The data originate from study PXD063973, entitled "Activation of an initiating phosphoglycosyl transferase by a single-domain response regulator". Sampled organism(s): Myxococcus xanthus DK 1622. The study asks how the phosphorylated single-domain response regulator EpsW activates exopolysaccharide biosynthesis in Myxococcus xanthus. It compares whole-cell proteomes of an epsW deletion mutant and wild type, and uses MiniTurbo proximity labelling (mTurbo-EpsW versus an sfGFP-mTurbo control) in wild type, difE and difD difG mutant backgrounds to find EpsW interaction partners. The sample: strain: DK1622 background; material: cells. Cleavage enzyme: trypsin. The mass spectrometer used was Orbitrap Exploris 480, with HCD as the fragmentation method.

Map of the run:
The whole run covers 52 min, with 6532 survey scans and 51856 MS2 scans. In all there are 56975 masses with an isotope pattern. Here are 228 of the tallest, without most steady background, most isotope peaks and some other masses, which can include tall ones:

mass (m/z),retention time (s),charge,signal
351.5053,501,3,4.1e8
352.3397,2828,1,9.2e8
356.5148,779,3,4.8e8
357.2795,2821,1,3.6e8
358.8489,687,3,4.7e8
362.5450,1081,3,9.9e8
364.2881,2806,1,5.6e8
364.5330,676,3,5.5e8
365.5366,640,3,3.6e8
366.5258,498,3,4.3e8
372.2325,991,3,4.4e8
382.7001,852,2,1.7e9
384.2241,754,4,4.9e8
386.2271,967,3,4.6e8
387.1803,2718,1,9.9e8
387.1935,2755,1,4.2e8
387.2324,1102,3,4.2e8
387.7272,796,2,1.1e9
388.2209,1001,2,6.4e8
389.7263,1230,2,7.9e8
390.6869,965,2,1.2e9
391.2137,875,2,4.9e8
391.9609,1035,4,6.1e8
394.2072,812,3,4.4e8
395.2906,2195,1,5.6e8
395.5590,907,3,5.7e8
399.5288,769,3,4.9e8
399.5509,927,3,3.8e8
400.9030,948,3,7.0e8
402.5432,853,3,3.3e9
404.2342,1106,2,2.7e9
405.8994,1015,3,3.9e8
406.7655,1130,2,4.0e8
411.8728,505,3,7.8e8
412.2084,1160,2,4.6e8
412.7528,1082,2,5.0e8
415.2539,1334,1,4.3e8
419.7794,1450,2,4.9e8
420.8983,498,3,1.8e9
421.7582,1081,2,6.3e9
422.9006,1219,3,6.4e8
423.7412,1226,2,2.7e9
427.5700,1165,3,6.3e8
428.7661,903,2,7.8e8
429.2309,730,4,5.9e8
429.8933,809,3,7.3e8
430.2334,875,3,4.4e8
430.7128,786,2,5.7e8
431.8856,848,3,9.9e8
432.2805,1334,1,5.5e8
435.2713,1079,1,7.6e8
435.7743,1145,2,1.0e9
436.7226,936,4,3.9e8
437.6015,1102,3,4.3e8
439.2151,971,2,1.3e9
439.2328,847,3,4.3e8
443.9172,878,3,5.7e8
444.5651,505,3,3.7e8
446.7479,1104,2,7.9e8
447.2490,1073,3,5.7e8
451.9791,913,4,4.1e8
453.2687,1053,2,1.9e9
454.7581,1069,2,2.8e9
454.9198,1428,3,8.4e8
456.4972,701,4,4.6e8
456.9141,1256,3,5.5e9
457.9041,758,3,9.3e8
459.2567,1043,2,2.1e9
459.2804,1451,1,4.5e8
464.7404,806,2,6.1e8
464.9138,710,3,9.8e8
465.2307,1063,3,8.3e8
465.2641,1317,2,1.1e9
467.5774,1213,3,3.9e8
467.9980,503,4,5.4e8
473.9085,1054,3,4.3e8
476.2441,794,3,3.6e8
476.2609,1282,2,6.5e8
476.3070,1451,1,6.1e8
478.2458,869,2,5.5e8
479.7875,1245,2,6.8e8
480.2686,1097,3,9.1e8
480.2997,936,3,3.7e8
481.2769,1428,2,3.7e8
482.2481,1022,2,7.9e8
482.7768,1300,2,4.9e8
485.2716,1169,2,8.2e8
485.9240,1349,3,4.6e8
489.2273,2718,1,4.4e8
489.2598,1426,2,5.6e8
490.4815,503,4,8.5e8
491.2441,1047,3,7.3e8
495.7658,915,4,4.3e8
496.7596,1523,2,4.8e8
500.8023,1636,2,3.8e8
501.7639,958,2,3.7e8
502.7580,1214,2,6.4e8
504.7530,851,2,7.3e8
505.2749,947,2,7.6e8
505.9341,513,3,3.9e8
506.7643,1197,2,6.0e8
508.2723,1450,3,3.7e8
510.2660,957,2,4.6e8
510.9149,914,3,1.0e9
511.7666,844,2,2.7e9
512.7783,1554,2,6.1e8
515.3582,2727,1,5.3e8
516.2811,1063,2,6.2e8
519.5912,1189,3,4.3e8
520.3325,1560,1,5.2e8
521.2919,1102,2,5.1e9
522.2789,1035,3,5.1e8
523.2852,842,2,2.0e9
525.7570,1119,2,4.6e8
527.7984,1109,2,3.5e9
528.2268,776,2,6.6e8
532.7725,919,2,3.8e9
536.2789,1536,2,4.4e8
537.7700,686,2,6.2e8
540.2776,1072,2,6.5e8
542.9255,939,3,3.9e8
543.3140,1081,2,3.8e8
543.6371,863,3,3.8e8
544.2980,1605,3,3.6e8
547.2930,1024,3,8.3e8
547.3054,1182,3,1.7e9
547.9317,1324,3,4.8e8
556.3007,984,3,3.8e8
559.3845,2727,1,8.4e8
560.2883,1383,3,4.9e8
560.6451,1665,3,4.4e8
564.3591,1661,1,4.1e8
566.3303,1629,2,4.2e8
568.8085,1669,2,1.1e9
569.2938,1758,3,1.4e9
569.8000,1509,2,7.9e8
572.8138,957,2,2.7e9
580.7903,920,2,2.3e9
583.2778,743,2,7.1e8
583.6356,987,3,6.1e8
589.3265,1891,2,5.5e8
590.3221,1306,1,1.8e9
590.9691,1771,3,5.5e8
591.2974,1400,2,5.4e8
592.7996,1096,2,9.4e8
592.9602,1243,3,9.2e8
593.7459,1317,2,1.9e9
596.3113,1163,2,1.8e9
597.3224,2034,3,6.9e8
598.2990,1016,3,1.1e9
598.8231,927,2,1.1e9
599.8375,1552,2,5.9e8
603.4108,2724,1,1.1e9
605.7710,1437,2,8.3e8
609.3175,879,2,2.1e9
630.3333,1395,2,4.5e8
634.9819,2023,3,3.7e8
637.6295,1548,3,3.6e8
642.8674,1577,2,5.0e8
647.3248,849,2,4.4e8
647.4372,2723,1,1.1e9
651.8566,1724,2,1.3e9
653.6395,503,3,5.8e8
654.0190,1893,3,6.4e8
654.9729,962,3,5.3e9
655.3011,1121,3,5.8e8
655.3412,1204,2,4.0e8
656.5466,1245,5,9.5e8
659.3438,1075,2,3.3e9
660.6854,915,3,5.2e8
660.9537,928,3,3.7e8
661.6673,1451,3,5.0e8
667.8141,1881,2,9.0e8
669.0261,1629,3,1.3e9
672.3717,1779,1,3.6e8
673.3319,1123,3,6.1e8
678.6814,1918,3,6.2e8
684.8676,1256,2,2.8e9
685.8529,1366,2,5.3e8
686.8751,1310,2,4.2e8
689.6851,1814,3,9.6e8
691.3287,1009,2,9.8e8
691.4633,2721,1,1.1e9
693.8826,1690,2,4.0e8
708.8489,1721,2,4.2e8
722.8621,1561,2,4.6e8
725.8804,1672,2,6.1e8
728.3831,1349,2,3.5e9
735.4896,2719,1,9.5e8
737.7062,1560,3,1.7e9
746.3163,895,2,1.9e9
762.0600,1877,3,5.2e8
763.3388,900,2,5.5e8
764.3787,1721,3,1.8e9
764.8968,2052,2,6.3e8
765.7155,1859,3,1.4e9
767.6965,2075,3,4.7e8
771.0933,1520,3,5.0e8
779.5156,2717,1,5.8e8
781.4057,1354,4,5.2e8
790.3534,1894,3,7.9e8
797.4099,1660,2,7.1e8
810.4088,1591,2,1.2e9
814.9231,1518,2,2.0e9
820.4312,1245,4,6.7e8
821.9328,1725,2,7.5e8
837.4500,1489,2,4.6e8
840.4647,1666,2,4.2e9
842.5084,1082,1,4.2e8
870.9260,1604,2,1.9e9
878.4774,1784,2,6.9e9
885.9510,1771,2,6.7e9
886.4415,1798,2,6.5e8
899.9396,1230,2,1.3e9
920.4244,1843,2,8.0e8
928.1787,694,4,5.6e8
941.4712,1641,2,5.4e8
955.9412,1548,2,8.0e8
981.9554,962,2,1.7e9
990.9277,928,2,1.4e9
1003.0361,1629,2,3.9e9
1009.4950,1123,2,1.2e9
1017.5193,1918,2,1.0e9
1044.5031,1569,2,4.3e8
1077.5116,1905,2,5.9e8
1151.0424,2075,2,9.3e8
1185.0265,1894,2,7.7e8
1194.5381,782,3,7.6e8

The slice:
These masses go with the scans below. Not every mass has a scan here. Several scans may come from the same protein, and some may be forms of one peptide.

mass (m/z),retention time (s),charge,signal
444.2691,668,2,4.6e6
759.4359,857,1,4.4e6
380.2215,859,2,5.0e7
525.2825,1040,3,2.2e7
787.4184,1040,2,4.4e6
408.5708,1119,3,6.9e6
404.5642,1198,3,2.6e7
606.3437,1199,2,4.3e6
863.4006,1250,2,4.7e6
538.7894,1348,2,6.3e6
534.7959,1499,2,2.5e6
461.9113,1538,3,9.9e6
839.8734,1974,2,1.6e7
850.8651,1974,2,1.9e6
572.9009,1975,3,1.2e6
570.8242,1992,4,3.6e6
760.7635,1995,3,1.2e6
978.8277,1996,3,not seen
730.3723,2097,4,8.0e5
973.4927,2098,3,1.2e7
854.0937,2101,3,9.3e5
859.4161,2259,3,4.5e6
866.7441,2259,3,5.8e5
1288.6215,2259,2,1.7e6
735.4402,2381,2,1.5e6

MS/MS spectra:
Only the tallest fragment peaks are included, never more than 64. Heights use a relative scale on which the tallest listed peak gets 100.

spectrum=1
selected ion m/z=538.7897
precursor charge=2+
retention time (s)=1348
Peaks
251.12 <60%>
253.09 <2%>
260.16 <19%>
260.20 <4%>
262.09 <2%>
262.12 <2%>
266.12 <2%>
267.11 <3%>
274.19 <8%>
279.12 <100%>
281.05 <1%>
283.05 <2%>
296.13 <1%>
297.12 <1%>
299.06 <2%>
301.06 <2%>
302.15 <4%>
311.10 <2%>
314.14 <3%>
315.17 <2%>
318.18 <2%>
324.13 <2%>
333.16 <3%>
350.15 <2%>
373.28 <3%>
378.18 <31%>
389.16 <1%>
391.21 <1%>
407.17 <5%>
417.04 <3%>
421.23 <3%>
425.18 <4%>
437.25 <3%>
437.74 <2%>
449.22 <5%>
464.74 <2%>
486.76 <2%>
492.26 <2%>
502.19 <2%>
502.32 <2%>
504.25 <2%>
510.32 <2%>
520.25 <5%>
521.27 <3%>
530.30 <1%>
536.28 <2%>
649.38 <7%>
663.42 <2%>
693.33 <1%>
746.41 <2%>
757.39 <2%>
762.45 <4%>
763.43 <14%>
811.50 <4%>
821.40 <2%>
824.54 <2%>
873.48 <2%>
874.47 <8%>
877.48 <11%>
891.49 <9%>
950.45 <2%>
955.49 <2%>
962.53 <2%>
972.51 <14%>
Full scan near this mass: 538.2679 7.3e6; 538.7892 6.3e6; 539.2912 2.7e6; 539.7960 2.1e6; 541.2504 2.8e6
Interpreted peaks:
y2+	260.20
y3+	373.28
y4+	502.32
y6+	763.43
y7+	891.49
y8+	962.53
b3+	314.14
y6-NH3+	746.41
y7-H2O+	873.48
y7-NH3+	874.47
y7-H2O++	437.25
b3-H2O+	296.13
b3-NH3+	297.12
Candidate: NAQNFELLK, secure
Probably mixed in: AKDILFDVR, charge 2, m/z 538.81; its peaks: y2+ 274.19, b3+ 315.17, y4+ 536.28, y6+ 762.45, y7+ 877.48

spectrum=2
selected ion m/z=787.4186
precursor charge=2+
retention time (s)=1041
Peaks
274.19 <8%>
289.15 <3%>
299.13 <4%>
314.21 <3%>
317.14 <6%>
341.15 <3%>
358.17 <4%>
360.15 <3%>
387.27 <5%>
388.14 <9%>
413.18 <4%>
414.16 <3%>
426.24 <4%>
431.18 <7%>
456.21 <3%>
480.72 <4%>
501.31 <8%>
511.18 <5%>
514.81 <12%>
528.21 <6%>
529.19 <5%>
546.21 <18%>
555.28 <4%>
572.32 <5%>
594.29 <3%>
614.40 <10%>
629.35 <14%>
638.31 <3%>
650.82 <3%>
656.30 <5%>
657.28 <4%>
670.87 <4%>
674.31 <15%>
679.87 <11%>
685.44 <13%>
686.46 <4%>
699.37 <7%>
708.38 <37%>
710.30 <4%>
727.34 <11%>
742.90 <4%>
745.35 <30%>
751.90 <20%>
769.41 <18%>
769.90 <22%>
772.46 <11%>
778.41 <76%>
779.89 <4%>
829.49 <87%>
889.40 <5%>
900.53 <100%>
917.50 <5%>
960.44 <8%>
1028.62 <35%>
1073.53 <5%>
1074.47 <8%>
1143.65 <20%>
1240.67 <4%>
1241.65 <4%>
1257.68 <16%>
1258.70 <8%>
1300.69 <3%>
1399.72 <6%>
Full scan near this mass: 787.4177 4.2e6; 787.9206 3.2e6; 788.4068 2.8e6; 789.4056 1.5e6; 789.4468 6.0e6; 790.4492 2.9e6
Interpreted peaks:
y2+	274.19
y3+	387.27
y4+	501.31
y5+	614.40
y6+	685.44
y7+	772.46
y8+	829.49
y9+	900.53
y10+	1028.62
y10++	514.81
y11+	1143.65
y11++	572.32
y12+	1257.68
y12++	629.35
y13++	679.87
y14++	708.38
y15++	751.90
b4+	317.14
b5+	431.18
b6+	546.21
b7+	674.31
b8+	745.35
b10+	889.40
b11+	960.44
b11++	480.72
b12+	1073.53
b13++	594.29
b14++	650.82
b15+	1399.72
y12-NH3+	1240.67
y13-H2O++	670.87
y14-H2O++	699.37
y15-H2O++	742.90
b4-H2O+	299.13
b5-H2O+	413.18
b5-NH3+	414.16
b6-H2O+	528.21
b6-NH3+	529.19
b7-H2O+	656.30
b7-NH3+	657.28
b8-H2O+	727.34
parent-H2O++	778.41
internal-NDK	358.17
internal-GTND	388.14
Candidate: ASGTNDKAGSALNLVR, secure

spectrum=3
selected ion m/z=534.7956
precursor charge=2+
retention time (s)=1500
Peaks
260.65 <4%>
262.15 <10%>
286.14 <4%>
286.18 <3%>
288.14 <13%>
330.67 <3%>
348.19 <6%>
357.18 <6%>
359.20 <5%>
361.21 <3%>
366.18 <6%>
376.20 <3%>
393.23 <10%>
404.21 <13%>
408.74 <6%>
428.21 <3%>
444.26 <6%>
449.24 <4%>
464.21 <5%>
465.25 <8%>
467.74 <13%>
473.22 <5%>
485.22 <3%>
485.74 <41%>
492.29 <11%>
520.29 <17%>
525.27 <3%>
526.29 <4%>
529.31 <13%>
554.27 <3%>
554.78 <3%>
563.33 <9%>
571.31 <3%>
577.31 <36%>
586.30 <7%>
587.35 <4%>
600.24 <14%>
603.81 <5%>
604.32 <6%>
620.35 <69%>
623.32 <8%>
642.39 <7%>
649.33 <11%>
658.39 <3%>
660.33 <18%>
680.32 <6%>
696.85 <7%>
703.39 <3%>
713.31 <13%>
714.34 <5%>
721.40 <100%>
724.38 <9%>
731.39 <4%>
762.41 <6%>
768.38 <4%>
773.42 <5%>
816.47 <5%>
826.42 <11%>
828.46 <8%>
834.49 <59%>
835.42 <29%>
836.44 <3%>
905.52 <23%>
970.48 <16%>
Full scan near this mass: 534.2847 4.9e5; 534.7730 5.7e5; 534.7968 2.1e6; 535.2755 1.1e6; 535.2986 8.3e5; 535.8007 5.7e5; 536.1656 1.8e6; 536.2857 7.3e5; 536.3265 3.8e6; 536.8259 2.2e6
Interpreted peaks:
y3+	393.23
y4+	492.29
y5+	563.33
y6+	620.35
y7+	721.40
y7++	361.21
y8+	834.49
y9+	905.52
b3+	348.19
b4+	449.24
y3-NH3+	376.20
y7-H2O+	703.39
y8-H2O+	816.47
y8-H2O++	408.74
y9-H2O++	444.26
parent-NH3++	526.29
internal-ALT	286.18
Candidate: YALTGAVFAR, secure

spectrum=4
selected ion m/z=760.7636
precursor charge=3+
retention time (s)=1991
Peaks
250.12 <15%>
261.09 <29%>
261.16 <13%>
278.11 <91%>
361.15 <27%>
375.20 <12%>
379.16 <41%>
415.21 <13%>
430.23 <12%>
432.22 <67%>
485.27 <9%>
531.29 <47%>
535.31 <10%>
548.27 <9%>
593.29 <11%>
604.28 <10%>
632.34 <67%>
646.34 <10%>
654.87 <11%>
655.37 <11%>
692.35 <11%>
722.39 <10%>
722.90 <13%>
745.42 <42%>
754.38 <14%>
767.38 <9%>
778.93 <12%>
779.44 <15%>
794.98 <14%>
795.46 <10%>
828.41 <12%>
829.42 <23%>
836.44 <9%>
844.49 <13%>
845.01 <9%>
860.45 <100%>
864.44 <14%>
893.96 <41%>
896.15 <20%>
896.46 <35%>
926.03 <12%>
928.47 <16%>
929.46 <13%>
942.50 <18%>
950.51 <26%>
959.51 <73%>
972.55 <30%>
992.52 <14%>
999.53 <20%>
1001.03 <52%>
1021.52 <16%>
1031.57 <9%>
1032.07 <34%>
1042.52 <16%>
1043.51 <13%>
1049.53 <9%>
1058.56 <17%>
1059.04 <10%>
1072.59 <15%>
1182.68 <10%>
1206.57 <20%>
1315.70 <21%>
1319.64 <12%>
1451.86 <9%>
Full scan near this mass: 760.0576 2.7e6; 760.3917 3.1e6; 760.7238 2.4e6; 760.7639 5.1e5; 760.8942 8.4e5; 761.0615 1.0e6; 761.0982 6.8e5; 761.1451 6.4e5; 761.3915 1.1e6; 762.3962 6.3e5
Interpreted peaks:
y4+	430.23
y5+	593.29
y6+	692.35
y7+	829.42
y7++	415.21
y8+	942.50
y9+	999.53
y12++	654.87
b8+	972.55
b9++	535.31
b10+	1182.68
b13+	1451.86
b14++	794.98
b15++	844.49
b16++	926.03
b18++	1032.07
y12++ 13C	655.37
Candidate: ILREEIFAPLVGLHVYPDAK, secure

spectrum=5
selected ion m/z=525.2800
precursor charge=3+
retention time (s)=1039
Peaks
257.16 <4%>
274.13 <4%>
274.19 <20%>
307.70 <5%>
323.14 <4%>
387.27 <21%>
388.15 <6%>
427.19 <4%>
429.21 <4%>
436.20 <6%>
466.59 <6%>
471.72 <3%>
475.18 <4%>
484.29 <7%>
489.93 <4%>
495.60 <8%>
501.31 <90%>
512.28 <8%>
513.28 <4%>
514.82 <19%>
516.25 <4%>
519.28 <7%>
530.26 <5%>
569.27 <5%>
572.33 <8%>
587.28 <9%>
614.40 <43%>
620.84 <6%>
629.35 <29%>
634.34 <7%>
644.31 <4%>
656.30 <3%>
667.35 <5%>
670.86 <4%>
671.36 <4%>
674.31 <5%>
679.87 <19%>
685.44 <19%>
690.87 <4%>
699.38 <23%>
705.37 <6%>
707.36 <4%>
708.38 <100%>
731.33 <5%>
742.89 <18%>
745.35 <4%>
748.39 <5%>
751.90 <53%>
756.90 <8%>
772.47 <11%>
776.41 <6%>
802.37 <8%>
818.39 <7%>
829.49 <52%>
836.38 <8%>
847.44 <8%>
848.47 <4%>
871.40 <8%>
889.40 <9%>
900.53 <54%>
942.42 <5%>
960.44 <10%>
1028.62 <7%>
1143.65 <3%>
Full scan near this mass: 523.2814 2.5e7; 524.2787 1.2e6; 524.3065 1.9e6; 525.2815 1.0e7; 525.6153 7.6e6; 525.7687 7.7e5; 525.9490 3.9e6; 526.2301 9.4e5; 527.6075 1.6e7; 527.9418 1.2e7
Same neutral mass as scan 2, in a different charge state and at about the same time. Shared peaks include scan 2's y10+, y10++, y11+, y11++, y12++, y13++, y14++ and y15++.
Interpreted peaks:
y2+	274.19
y3+	387.27
y4+	501.31
y5+	614.40
y5++	307.70
y6+	685.44
y7+	772.47
y8+	829.49
y9+	900.53
y10+	1028.62
y10++	514.82
y11+	1143.65
y11++	572.33
y12++	629.35
y13++	679.87
y14++	708.38
y15++	751.90
b7+	674.31
b8+	745.35
b9+	802.37
b10+	889.40
b11+	960.44
y2-NH3+	257.16
y4-NH3+	484.29
y12-NH3++	620.84
y13-H2O++	670.86
y13-NH3++	671.36
y14-H2O++	699.38
y15-H2O++	742.89
b7-H2O+	656.30
b10-H2O+	871.40
b10-H2O++	436.20
b11-H2O+	942.42
b11-H2O++	471.72
parent-H2O+++	519.28
internal-GTND	388.15
internal-NDKA	429.21
Candidate: ASGTNDKAGSALNLVR, secure

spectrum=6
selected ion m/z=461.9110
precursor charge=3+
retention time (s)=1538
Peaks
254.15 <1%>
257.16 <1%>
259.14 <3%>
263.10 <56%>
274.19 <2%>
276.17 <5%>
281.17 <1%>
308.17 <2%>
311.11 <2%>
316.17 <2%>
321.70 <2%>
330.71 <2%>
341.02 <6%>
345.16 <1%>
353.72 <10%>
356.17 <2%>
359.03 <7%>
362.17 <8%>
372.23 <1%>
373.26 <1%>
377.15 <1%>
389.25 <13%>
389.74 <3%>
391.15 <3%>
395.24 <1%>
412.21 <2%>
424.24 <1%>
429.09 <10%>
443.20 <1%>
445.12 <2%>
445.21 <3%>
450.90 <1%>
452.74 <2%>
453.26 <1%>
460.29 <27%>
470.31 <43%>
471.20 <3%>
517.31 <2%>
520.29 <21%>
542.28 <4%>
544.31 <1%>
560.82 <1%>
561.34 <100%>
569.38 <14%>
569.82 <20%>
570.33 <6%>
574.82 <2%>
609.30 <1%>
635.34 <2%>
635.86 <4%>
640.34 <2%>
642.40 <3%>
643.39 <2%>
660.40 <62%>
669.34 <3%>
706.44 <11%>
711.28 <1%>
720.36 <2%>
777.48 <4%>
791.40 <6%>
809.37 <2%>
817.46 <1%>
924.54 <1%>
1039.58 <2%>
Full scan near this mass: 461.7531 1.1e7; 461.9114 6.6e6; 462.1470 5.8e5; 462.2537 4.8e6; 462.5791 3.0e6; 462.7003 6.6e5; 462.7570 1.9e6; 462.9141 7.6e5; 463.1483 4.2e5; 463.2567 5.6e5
Interpreted peaks:
y2+	274.19
y3+	373.26
y4+	470.31
y5+	569.38
y6+	706.44
y6++	353.72
y7+	777.48
y7++	389.25
y8+	924.54
y9+	1039.58
y9++	520.29
y10++	569.82
y11++	635.34
b3+	345.16
y2-NH3+	257.16
y10-H2O++	560.82
internal-AHV	308.17
Candidate: NMVDFAHVPVVR, secure
Probably mixed in: DFVTALTR, charge 2, m/z 461.75; its peaks: b2+ 263.10, y2+ 276.17, b3+ 362.17, y4+ 460.29, y5+ 561.34, y6+ 660.40

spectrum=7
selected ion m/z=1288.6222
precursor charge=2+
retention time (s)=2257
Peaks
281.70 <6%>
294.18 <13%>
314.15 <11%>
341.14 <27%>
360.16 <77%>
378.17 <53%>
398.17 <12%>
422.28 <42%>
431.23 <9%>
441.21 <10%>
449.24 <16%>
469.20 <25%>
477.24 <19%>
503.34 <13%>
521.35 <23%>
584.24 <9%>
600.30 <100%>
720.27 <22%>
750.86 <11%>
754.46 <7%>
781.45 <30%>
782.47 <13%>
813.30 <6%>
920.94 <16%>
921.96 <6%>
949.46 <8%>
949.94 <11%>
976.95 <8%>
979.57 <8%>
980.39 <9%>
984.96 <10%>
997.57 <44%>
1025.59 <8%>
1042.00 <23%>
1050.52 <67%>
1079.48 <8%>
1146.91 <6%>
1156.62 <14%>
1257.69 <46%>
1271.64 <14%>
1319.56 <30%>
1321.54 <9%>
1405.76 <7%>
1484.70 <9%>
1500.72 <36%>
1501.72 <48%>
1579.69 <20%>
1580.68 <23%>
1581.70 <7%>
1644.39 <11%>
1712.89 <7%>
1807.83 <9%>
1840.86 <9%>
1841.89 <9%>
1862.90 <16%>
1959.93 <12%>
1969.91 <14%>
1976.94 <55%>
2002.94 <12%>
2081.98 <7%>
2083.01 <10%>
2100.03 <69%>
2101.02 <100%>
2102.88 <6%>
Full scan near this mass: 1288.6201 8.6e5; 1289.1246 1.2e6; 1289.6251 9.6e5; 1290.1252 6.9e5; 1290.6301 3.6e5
Interpreted peaks:
y6+	600.30
y12+	1319.56
y14+	1579.69
y18+	2002.94
y19+	2100.03
y19++	1050.52
b3+	378.17
b4+	477.24
b9+	997.57
b11+	1257.69
b17+	1976.94
y19-H2O+	2081.98
y19-NH3+	2083.01
y19-NH3++	1042.00
b3-H2O+	360.16
b9-H2O+	979.57
b17-NH3+	1959.93
a4+	449.24
internal-VPP	294.18
internal-PNE	341.14
internal-PNEG	398.17
internal-PPVK	422.28
internal-PNEGA	469.20
internal-PPVKV	521.35
y19+ 13C	2101.02
Candidate: ETFVPPVKVPYPFMDNDPNEGAI, probable

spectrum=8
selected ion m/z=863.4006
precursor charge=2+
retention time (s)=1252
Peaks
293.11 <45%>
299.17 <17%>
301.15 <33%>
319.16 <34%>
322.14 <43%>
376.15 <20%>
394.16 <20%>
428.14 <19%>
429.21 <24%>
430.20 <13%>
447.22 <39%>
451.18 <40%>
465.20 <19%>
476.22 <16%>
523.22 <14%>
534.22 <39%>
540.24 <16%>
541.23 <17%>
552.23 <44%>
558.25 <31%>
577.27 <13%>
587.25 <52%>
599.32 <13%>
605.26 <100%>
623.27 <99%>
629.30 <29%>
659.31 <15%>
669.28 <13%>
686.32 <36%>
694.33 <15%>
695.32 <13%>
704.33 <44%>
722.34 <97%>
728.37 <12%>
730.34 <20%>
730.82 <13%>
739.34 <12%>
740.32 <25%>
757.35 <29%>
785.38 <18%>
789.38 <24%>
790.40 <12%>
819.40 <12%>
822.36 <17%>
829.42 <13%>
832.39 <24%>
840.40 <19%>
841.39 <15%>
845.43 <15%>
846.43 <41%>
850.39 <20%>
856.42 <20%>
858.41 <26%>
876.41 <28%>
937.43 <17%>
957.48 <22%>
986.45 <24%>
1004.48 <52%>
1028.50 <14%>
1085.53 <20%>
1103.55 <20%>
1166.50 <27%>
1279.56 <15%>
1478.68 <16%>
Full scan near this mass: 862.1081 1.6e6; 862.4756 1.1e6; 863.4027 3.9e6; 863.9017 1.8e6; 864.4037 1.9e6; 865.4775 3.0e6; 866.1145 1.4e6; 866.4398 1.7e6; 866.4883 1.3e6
Interpreted peaks:
y4+	319.16
y5+	447.22
y9+	789.38
y10+	876.41
y11+	1004.48
y12+	1103.55
b3+	322.14
b4+	451.18
b5+	552.23
b6+	623.27
b7+	722.34
b8+	850.39
b9+	937.43
b12+	1166.50
b13+	1279.56
b15+	1478.68
y4-H2O+	301.15
y5-H2O+	429.21
y5-NH3+	430.20
y7-H2O+	599.32
y10-H2O+	858.41
y11-H2O+	986.45
y12-H2O+	1085.53
b5-H2O+	534.22
b6-H2O+	605.26
b7-H2O+	704.33
b8-H2O+	832.39
internal-YE	293.11
internal-AVQ	299.17
internal-YET-H2O	376.15
internal-YET	394.16
internal-AYET	465.20
Candidate: SAYETAVQSGDGLQATGA, secure

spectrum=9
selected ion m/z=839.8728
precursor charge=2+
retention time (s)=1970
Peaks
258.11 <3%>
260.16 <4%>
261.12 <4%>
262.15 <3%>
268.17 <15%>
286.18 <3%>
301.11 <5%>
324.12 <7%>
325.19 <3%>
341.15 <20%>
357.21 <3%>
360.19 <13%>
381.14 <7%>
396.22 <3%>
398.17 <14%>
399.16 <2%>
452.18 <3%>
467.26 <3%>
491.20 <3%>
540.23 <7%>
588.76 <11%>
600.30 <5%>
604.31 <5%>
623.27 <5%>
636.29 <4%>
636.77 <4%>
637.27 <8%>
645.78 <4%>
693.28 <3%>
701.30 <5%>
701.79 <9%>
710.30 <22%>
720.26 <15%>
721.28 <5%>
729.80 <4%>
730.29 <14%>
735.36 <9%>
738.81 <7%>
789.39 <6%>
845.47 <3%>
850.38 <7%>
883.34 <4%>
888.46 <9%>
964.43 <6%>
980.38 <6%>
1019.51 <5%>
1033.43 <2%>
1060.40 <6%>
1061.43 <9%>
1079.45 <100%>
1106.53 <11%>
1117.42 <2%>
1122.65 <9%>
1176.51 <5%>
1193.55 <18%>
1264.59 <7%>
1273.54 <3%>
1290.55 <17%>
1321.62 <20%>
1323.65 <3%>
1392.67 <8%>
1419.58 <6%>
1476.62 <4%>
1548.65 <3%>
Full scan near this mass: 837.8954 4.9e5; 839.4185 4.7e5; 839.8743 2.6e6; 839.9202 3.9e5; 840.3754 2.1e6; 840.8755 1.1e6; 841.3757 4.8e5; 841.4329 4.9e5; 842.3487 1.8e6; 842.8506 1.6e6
Against scan 7, the neutral mass is about 897.50 Da lighter. Recurring here: that scan's y6+. Shifted by that mass: scan 7's b11+ to 360.19 (b3+ here), b17+ to 1079.45 (b9+ here).
Interpreted peaks:
y3+	260.16
y6+	600.30
b3+	360.19
b5+	604.31
b6+	735.36
b7+	850.38
b8+	964.43
b9+	1079.45
b10+	1176.51
b11+	1290.55
b13+	1476.62
b9-H2O+	1061.43
internal-EGA	258.11
internal-NEG	301.11
internal-PNE	341.15
internal-PNEG	398.17
internal-PFMD	491.20
internal-PYPFM	636.29
Candidate: VPYPFMDNDPNEGAI, probable; else PVYPFMDNDPNEGAI, outside chance
The peaks leave doubt about the order of one residue pair.
Probably mixed in: ATLAGASSMVEDAIWR, charge 2, m/z 839.42; its peaks: b3+ 286.18, b4+ 357.21, y6+ 789.39, y7+ 888.46, y9+ 1106.53, y12+ 1321.62, y13+ 1392.67

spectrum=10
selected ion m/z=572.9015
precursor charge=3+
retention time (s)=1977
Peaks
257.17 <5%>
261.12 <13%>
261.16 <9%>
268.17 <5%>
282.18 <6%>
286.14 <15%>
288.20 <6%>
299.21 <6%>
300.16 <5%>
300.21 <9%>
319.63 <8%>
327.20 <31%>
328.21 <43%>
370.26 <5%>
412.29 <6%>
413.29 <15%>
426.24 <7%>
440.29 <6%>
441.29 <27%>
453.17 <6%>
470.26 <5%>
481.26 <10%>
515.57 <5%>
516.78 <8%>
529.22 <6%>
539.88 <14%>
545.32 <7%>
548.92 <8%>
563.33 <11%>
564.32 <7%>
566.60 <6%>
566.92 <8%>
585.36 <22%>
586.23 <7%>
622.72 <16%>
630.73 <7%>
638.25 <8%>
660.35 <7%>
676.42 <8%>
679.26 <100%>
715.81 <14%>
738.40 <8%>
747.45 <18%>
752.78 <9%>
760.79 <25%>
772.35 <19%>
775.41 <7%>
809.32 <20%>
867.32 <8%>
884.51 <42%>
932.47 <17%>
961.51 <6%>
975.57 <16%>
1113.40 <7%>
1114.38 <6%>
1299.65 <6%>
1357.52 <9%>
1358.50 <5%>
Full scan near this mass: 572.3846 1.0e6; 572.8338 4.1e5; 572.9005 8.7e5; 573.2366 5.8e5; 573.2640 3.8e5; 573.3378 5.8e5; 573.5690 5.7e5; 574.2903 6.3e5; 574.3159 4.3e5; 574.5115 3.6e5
Interpreted peaks:
y6+	638.25
y8+	867.32
y10+	1113.40
y12+	1357.52
y12+++	453.17
y14+++	539.88
Candidate: VPYPFMDNDPNEGAI, carrying a calcium ion in place of two protons (+37.947 Da) at an undetermined site, uncertain

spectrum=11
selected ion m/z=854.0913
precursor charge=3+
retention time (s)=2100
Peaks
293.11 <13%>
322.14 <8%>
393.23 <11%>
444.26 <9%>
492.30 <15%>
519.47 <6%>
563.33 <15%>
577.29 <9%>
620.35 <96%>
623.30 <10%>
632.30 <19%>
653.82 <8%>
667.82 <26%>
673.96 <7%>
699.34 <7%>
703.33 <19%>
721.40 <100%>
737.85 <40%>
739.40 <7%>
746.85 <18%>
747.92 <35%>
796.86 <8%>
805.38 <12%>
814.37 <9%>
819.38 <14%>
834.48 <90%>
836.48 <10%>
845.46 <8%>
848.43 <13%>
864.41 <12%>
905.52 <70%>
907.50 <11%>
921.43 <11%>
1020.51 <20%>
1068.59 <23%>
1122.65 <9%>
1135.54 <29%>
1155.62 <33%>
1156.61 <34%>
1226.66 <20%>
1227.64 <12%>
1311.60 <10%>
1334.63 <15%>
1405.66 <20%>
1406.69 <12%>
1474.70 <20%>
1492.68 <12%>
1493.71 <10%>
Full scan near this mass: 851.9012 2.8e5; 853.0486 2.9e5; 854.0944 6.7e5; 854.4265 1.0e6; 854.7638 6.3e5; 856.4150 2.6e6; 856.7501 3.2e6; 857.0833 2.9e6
Compared with scan 3, this peptide measures about 1491.68 Da heavier. Shared peaks include scan 3's y3+, y4+, y5+, y6+, y7+, y8+ and y9+.
Interpreted peaks:
y3+	393.23
y4+	492.30
y5+	563.33
y6+	620.35
y7+	721.40
y8+	834.48
y9+	905.52
y10+	1068.59
y11+	1155.62
y12+	1226.66
b2+	293.11
b7+	921.43
b8+	1020.51
b9+	1135.54
b10++	632.30
b11+	1334.63
b11++	667.82
b12+	1405.66
b12++	703.33
b13+	1492.68
b13++	746.85
y9-H2O++	444.26
b10-H2O++	623.30
b13-H2O+	1474.70
b13-H2O++	737.85
b14-H2O++	819.38
parent-NH3+++	848.43
internal-ASY	322.14
Candidate: YEETLREVDQAASYALTGAVFAR, secure

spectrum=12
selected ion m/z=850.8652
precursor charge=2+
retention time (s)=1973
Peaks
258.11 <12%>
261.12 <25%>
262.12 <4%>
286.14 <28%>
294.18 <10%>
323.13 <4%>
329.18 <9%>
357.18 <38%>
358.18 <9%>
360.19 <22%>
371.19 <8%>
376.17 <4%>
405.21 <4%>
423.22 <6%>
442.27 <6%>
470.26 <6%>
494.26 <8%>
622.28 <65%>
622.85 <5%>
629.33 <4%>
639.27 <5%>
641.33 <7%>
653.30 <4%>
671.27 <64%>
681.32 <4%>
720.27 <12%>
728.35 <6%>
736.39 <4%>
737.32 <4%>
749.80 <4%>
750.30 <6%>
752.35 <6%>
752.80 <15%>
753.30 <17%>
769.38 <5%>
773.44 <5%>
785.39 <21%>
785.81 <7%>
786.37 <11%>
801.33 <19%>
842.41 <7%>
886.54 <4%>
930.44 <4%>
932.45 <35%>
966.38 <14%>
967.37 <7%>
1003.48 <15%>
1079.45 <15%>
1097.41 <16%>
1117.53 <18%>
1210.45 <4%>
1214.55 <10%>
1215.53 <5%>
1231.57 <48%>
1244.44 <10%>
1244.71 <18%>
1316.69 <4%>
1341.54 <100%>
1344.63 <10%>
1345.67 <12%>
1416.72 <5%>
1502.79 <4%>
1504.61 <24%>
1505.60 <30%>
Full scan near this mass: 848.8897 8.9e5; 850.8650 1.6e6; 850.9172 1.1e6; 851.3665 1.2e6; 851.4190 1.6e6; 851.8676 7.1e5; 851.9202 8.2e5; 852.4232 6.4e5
Interpreted peaks:
y6+	622.28
y7+	737.32
y9+	966.38
y10+	1097.41
y12+	1341.54
y13+	1504.61
b3+	360.19
b9+	1079.45
internal-PYP	358.18
internal-PFM	376.17
internal-PFMDND	720.27
y13+ 13C	1505.60
Candidate: VPYPFMDNDPNEGAI and a sodium ion in place of a proton (+21.982 Da), position not fixed by the fragments, uncertain

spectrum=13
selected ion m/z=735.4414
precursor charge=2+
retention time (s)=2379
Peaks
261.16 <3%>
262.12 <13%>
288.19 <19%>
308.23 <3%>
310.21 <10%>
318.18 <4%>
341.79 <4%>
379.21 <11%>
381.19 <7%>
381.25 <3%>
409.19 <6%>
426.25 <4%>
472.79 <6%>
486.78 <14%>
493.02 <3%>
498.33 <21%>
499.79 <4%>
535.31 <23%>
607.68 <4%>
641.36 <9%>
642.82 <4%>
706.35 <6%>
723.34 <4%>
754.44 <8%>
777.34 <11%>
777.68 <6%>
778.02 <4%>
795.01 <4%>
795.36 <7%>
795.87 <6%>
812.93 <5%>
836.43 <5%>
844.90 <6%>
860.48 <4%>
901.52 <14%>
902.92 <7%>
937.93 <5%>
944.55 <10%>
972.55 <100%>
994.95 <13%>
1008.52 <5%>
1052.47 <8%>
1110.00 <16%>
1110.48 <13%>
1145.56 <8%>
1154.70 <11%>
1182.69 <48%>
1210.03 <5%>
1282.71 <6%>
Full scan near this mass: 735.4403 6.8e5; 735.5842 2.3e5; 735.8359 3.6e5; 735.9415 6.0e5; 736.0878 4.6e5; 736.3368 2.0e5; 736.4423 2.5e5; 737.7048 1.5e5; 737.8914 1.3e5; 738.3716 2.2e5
Against scan 4, the neutral mass is about 810.40 Da lighter. Recurring here: scan 4's b8+, b9++ and b10+.
Interpreted peaks:
y3+	288.19
y5+	498.33
b5+	641.36
b6+	754.44
b7+	901.52
b8+	972.55
b8++	486.78
b9++	535.31
b10+	1182.69
a8+	944.55
internal-IF	261.16
internal-PLV	310.21
internal-APLV	381.25
Candidate: ILREEIFAPLVGL, secure

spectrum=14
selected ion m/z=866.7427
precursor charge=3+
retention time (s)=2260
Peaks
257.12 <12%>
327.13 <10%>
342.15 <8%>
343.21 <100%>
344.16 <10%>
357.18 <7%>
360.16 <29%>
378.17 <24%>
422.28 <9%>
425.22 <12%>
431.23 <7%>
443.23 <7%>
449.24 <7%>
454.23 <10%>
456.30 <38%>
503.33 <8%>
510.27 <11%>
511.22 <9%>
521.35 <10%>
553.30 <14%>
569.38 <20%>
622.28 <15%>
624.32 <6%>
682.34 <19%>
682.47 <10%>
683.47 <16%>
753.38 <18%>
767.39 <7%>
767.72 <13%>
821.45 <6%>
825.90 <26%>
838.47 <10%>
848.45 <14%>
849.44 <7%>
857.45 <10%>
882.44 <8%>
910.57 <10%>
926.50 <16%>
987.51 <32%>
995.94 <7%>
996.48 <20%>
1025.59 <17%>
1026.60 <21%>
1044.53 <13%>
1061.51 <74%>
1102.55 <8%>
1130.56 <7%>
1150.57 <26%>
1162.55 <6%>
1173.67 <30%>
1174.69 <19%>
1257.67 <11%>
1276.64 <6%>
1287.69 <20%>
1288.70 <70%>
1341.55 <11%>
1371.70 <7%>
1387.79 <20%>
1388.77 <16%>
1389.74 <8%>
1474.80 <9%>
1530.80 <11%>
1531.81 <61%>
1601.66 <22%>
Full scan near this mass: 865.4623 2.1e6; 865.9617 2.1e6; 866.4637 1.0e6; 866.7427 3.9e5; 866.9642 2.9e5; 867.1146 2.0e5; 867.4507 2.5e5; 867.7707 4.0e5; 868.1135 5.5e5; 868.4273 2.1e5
Interpreted peaks:
y6+	622.28
y12+	1341.55
y14+	1601.66
y19++	1061.51
b3+	378.17
b3-H2O+	360.16
Candidate: ETFVPPVKVPYPFMDNDPNEGAI plus a sodium ion in place of a proton (+21.982 Da), site not determined, uncertain

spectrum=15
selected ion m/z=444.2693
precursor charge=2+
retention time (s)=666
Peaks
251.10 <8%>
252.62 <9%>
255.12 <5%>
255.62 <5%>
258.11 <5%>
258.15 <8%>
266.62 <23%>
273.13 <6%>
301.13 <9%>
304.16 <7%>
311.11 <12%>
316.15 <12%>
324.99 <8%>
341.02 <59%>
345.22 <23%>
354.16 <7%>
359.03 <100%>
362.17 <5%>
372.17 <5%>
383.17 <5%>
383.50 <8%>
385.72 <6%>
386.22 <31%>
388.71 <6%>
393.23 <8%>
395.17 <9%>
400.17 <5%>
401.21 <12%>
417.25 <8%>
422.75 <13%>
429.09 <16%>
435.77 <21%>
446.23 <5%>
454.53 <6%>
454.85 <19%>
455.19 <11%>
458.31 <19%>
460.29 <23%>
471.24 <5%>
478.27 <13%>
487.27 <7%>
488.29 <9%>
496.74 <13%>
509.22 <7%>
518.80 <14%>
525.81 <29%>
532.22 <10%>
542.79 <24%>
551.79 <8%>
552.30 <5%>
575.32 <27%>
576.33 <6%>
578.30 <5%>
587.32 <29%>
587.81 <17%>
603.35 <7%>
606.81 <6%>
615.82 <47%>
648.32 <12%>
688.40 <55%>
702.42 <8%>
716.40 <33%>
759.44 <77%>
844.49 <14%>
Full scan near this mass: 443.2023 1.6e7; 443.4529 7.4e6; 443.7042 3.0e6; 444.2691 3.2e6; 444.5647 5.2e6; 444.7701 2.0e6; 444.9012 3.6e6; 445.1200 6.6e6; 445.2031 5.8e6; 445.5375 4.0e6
Interpreted peaks:
y4+	460.29
y5+	575.32
y6+	688.40
y7+	759.44
Candidate: KAIDTALR, secure
Probably mixed in: TGAEEKEELVAR, charge 3, m/z 444.56; its peaks: y3+ 345.22, y4+ 458.31, y6+ 716.40, y7+ 844.49

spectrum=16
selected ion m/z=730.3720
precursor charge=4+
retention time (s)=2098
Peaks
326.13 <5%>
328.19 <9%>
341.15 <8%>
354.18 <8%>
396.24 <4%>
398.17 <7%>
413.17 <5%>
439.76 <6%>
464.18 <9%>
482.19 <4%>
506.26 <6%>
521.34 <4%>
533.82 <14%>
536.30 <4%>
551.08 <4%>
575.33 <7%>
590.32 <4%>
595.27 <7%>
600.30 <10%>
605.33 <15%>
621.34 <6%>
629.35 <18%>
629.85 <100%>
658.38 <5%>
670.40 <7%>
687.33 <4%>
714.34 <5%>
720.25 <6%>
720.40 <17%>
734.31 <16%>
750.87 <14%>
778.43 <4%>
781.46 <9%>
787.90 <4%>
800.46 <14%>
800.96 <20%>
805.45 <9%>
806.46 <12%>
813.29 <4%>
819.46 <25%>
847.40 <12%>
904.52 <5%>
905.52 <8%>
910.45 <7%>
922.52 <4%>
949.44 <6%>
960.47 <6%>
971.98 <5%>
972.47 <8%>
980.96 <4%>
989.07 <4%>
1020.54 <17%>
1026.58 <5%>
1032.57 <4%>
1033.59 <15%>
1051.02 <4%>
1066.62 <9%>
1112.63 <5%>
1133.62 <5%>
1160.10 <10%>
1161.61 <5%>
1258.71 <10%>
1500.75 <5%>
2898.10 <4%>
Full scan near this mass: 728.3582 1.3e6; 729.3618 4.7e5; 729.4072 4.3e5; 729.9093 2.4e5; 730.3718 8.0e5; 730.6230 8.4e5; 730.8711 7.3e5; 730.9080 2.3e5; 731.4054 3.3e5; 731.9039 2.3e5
Compared with scan 7, this peptide measures about 342.23 Da heavier. The peaks in common include that scan's y6+. Moved by the same mass: that scan's b3+ to 720.40 (b6+ here), b4+ to 819.46 (b7+ here).
Interpreted peaks:
y6+	600.30
b6+	720.40
b7+	819.46
b10+	1112.63
b12++	670.40
b14++	800.46
b16++	922.52
b20++	1160.10
b14++ 13C	800.96
Candidate: TIKETFVPPVKVPYPFMDNDPNEGAI, probable
Probably mixed in: VDLLNQEIEFLK, charge 2, m/z 730.90; its peaks: b3+ 328.19, y4+ 536.30, y8+ 1020.54, y9+ 1133.62

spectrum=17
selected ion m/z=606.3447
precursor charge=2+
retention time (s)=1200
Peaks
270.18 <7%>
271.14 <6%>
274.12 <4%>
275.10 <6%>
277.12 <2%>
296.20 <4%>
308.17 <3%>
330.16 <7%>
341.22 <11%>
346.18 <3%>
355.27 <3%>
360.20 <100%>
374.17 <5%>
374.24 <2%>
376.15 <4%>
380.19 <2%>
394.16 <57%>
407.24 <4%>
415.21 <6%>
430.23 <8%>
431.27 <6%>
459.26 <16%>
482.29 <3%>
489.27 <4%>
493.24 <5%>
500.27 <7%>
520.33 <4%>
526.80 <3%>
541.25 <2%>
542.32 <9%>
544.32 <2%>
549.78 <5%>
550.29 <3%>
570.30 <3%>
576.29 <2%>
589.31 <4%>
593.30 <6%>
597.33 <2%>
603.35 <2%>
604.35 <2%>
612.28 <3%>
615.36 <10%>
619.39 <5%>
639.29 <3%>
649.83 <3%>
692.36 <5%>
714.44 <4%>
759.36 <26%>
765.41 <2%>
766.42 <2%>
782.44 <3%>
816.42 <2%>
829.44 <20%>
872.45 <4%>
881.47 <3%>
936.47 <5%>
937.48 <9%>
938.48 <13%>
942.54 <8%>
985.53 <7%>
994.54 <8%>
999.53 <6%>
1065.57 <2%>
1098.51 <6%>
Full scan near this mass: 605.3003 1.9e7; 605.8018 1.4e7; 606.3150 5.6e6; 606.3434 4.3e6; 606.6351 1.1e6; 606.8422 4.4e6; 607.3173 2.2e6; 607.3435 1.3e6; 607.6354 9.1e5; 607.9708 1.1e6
Relative to scan 4, the neutral mass is about 1068.59 Da lighter. Shared peaks include scan 4's y4+, y5+, y6+, y7++ and y9+.
Interpreted peaks:
y4+	430.23
y5+	593.30
y6+	692.36
y7++	415.21
y9+	999.53
y9++	500.27
b3+	270.18
b5+	520.33
b6+	619.39
b9+	994.54
b10+	1065.57
Candidate: LVGLHVYPDAK, probable

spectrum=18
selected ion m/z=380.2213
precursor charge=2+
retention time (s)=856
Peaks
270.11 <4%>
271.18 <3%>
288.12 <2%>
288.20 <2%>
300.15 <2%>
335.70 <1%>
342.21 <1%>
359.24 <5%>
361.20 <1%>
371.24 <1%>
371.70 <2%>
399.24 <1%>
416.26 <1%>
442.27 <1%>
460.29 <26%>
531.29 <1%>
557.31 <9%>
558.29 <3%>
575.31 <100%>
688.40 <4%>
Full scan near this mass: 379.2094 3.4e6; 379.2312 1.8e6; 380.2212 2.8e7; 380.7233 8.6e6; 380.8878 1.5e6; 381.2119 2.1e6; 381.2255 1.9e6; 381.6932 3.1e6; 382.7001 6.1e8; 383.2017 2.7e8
Against scan 15, this peptide measures about 128.10 Da lighter. Shared peaks include that scan's y4+, y5+ and y6+.
Interpreted peaks:
y2+	288.20
y3+	359.24
y4+	460.29
y5+	575.31
y6+	688.40
b3+	300.15
y2-NH3+	271.18
y3-NH3+	342.21
y4-H2O+	442.27
y5-H2O+	557.31
y6-H2O++	335.70
parent-NH3++	371.70
internal-DTA-H2O	270.11
internal-DTA	288.12
Candidate: AIDTALR, secure

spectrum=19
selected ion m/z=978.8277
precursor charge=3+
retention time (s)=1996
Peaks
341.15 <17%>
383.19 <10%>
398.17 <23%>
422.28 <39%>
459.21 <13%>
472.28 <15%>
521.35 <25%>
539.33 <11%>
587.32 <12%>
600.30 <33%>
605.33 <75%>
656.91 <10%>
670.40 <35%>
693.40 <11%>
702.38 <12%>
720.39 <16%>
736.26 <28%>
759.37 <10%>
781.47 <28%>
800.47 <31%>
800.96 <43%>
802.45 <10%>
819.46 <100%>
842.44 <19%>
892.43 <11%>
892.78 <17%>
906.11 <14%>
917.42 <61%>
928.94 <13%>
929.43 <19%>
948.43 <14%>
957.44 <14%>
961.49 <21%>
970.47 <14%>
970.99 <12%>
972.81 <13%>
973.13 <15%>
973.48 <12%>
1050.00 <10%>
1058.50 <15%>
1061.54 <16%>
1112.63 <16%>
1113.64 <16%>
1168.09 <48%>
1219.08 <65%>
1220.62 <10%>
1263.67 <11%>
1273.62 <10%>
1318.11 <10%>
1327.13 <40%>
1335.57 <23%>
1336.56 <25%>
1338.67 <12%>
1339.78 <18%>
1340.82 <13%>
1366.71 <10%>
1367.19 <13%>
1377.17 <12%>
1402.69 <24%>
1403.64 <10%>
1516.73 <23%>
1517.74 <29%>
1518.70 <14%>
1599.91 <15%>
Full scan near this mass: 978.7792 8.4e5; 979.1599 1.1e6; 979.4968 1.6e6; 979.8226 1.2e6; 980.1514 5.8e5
Against scan 16, this peptide measures about 16.00 Da heavier. The peaks in common include scan 16's b6+, b7+, b10+, b12++, b14++ and y6+. Shifted by that mass, divided by the ion's charge: scan 16's b20++ to 1168.09.
Interpreted peaks:
y6+	600.30
y12+	1335.57
y19++	1058.50
b4+	472.28
b6+	720.39
b7+	819.46
b10+	1112.63
b12+	1339.78
b12++	670.40
b14+	1599.91
b14++	800.47
b20++	1168.09
b22++	1273.62
y19-NH3++	1050.00
b6-H2O+	702.38
b7-NH3+	802.45
parent-H2O+++	972.81
internal-PNE	341.15
internal-PNEG	398.17
internal-PPVK	422.28
internal-PPVKV	521.35
internal-PFM[Oxidation]DND	736.26
b14++ 13C	800.96
b10+ 13C	1113.64
y12+ 13C	1336.56
Candidate: TIKETFVPPVKVPYPFM[Oxidation]DNDPNEGAI, probable

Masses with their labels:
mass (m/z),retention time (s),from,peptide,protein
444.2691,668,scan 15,KAIDTALR,pruA
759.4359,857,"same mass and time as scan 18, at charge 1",AIDTALR,pruA
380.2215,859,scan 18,AIDTALR,pruA
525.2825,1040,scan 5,ASGTNDKAGSALNLVR,pruA
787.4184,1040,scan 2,ASGTNDKAGSALNLVR,pruA
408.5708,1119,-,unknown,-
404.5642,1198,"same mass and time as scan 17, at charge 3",LVGLHVYPDAK,pruA
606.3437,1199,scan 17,LVGLHVYPDAK,pruA
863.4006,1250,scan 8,SAYETAVQSGDGLQATGA,Phospho-2-dehydro-3-deoxyheptonate aldolase (Q1D7F5)
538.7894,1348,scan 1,NAQNFELLK,Phospho-2-dehydro-3-deoxyheptonate aldolase (Q1D7F5)
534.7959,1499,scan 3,YALTGAVFAR,pruA
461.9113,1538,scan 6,NMVDFAHVPVVR,Phospho-2-dehydro-3-deoxyheptonate aldolase (Q1D7F5)
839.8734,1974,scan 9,VPYPFMDNDPNEGAI,pruA
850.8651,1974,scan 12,"VPYPFMDNDPNEGAI plus a sodium ion in place of a proton (+21.982 Da), site not determined (only a guess)","pruA, if the peptide is right"
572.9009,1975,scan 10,VPYPFMDNDPNEGAI with a calcium ion in place of two protons (+37.947 Da) (unlocalised) (only a guess),"pruA, if the peptide is right"
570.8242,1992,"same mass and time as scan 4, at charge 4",ILREEIFAPLVGLHVYPDAK,pruA
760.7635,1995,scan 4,ILREEIFAPLVGLHVYPDAK,pruA
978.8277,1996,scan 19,TIKETFVPPVKVPYPFM[Oxidation]DNDPNEGAI,pruA
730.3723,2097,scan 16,TIKETFVPPVKVPYPFMDNDPNEGAI,pruA
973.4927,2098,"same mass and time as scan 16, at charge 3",TIKETFVPPVKVPYPFMDNDPNEGAI,pruA
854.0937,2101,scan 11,YEETLREVDQAASYALTGAVFAR,pruA
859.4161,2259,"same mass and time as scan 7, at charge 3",ETFVPPVKVPYPFMDNDPNEGAI,pruA
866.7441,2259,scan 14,ETFVPPVKVPYPFMDNDPNEGAI with a sodium ion in place of a proton (+21.982 Da) (unlocalised) (only a guess),"pruA, if the peptide is right"
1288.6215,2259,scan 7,ETFVPPVKVPYPFMDNDPNEGAI,pruA
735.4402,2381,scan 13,ILREEIFAPLVGL,pruA

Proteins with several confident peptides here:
- Scans 1, 6 and 8: 3 peptides of Phospho-2-dehydro-3-deoxyheptonate aldolase (MXAN_3219, Q1D7F5). These scans cover residues 202-210, 265-276 and 355-372 of its 372 residues.
- Scans 2, 3, 4, 5, 7, 9, 11, 13, 15, 16, 17, 18 and 19: 11 peptides of L-glutamate gamma-semialdehyde dehydrogenase (pruA, Q1CZZ5). These scans cover residues 423-465, 468-475, 505-520 and 526-551 of its 551 residues. Scans 10, 12 and 14 may belong here too.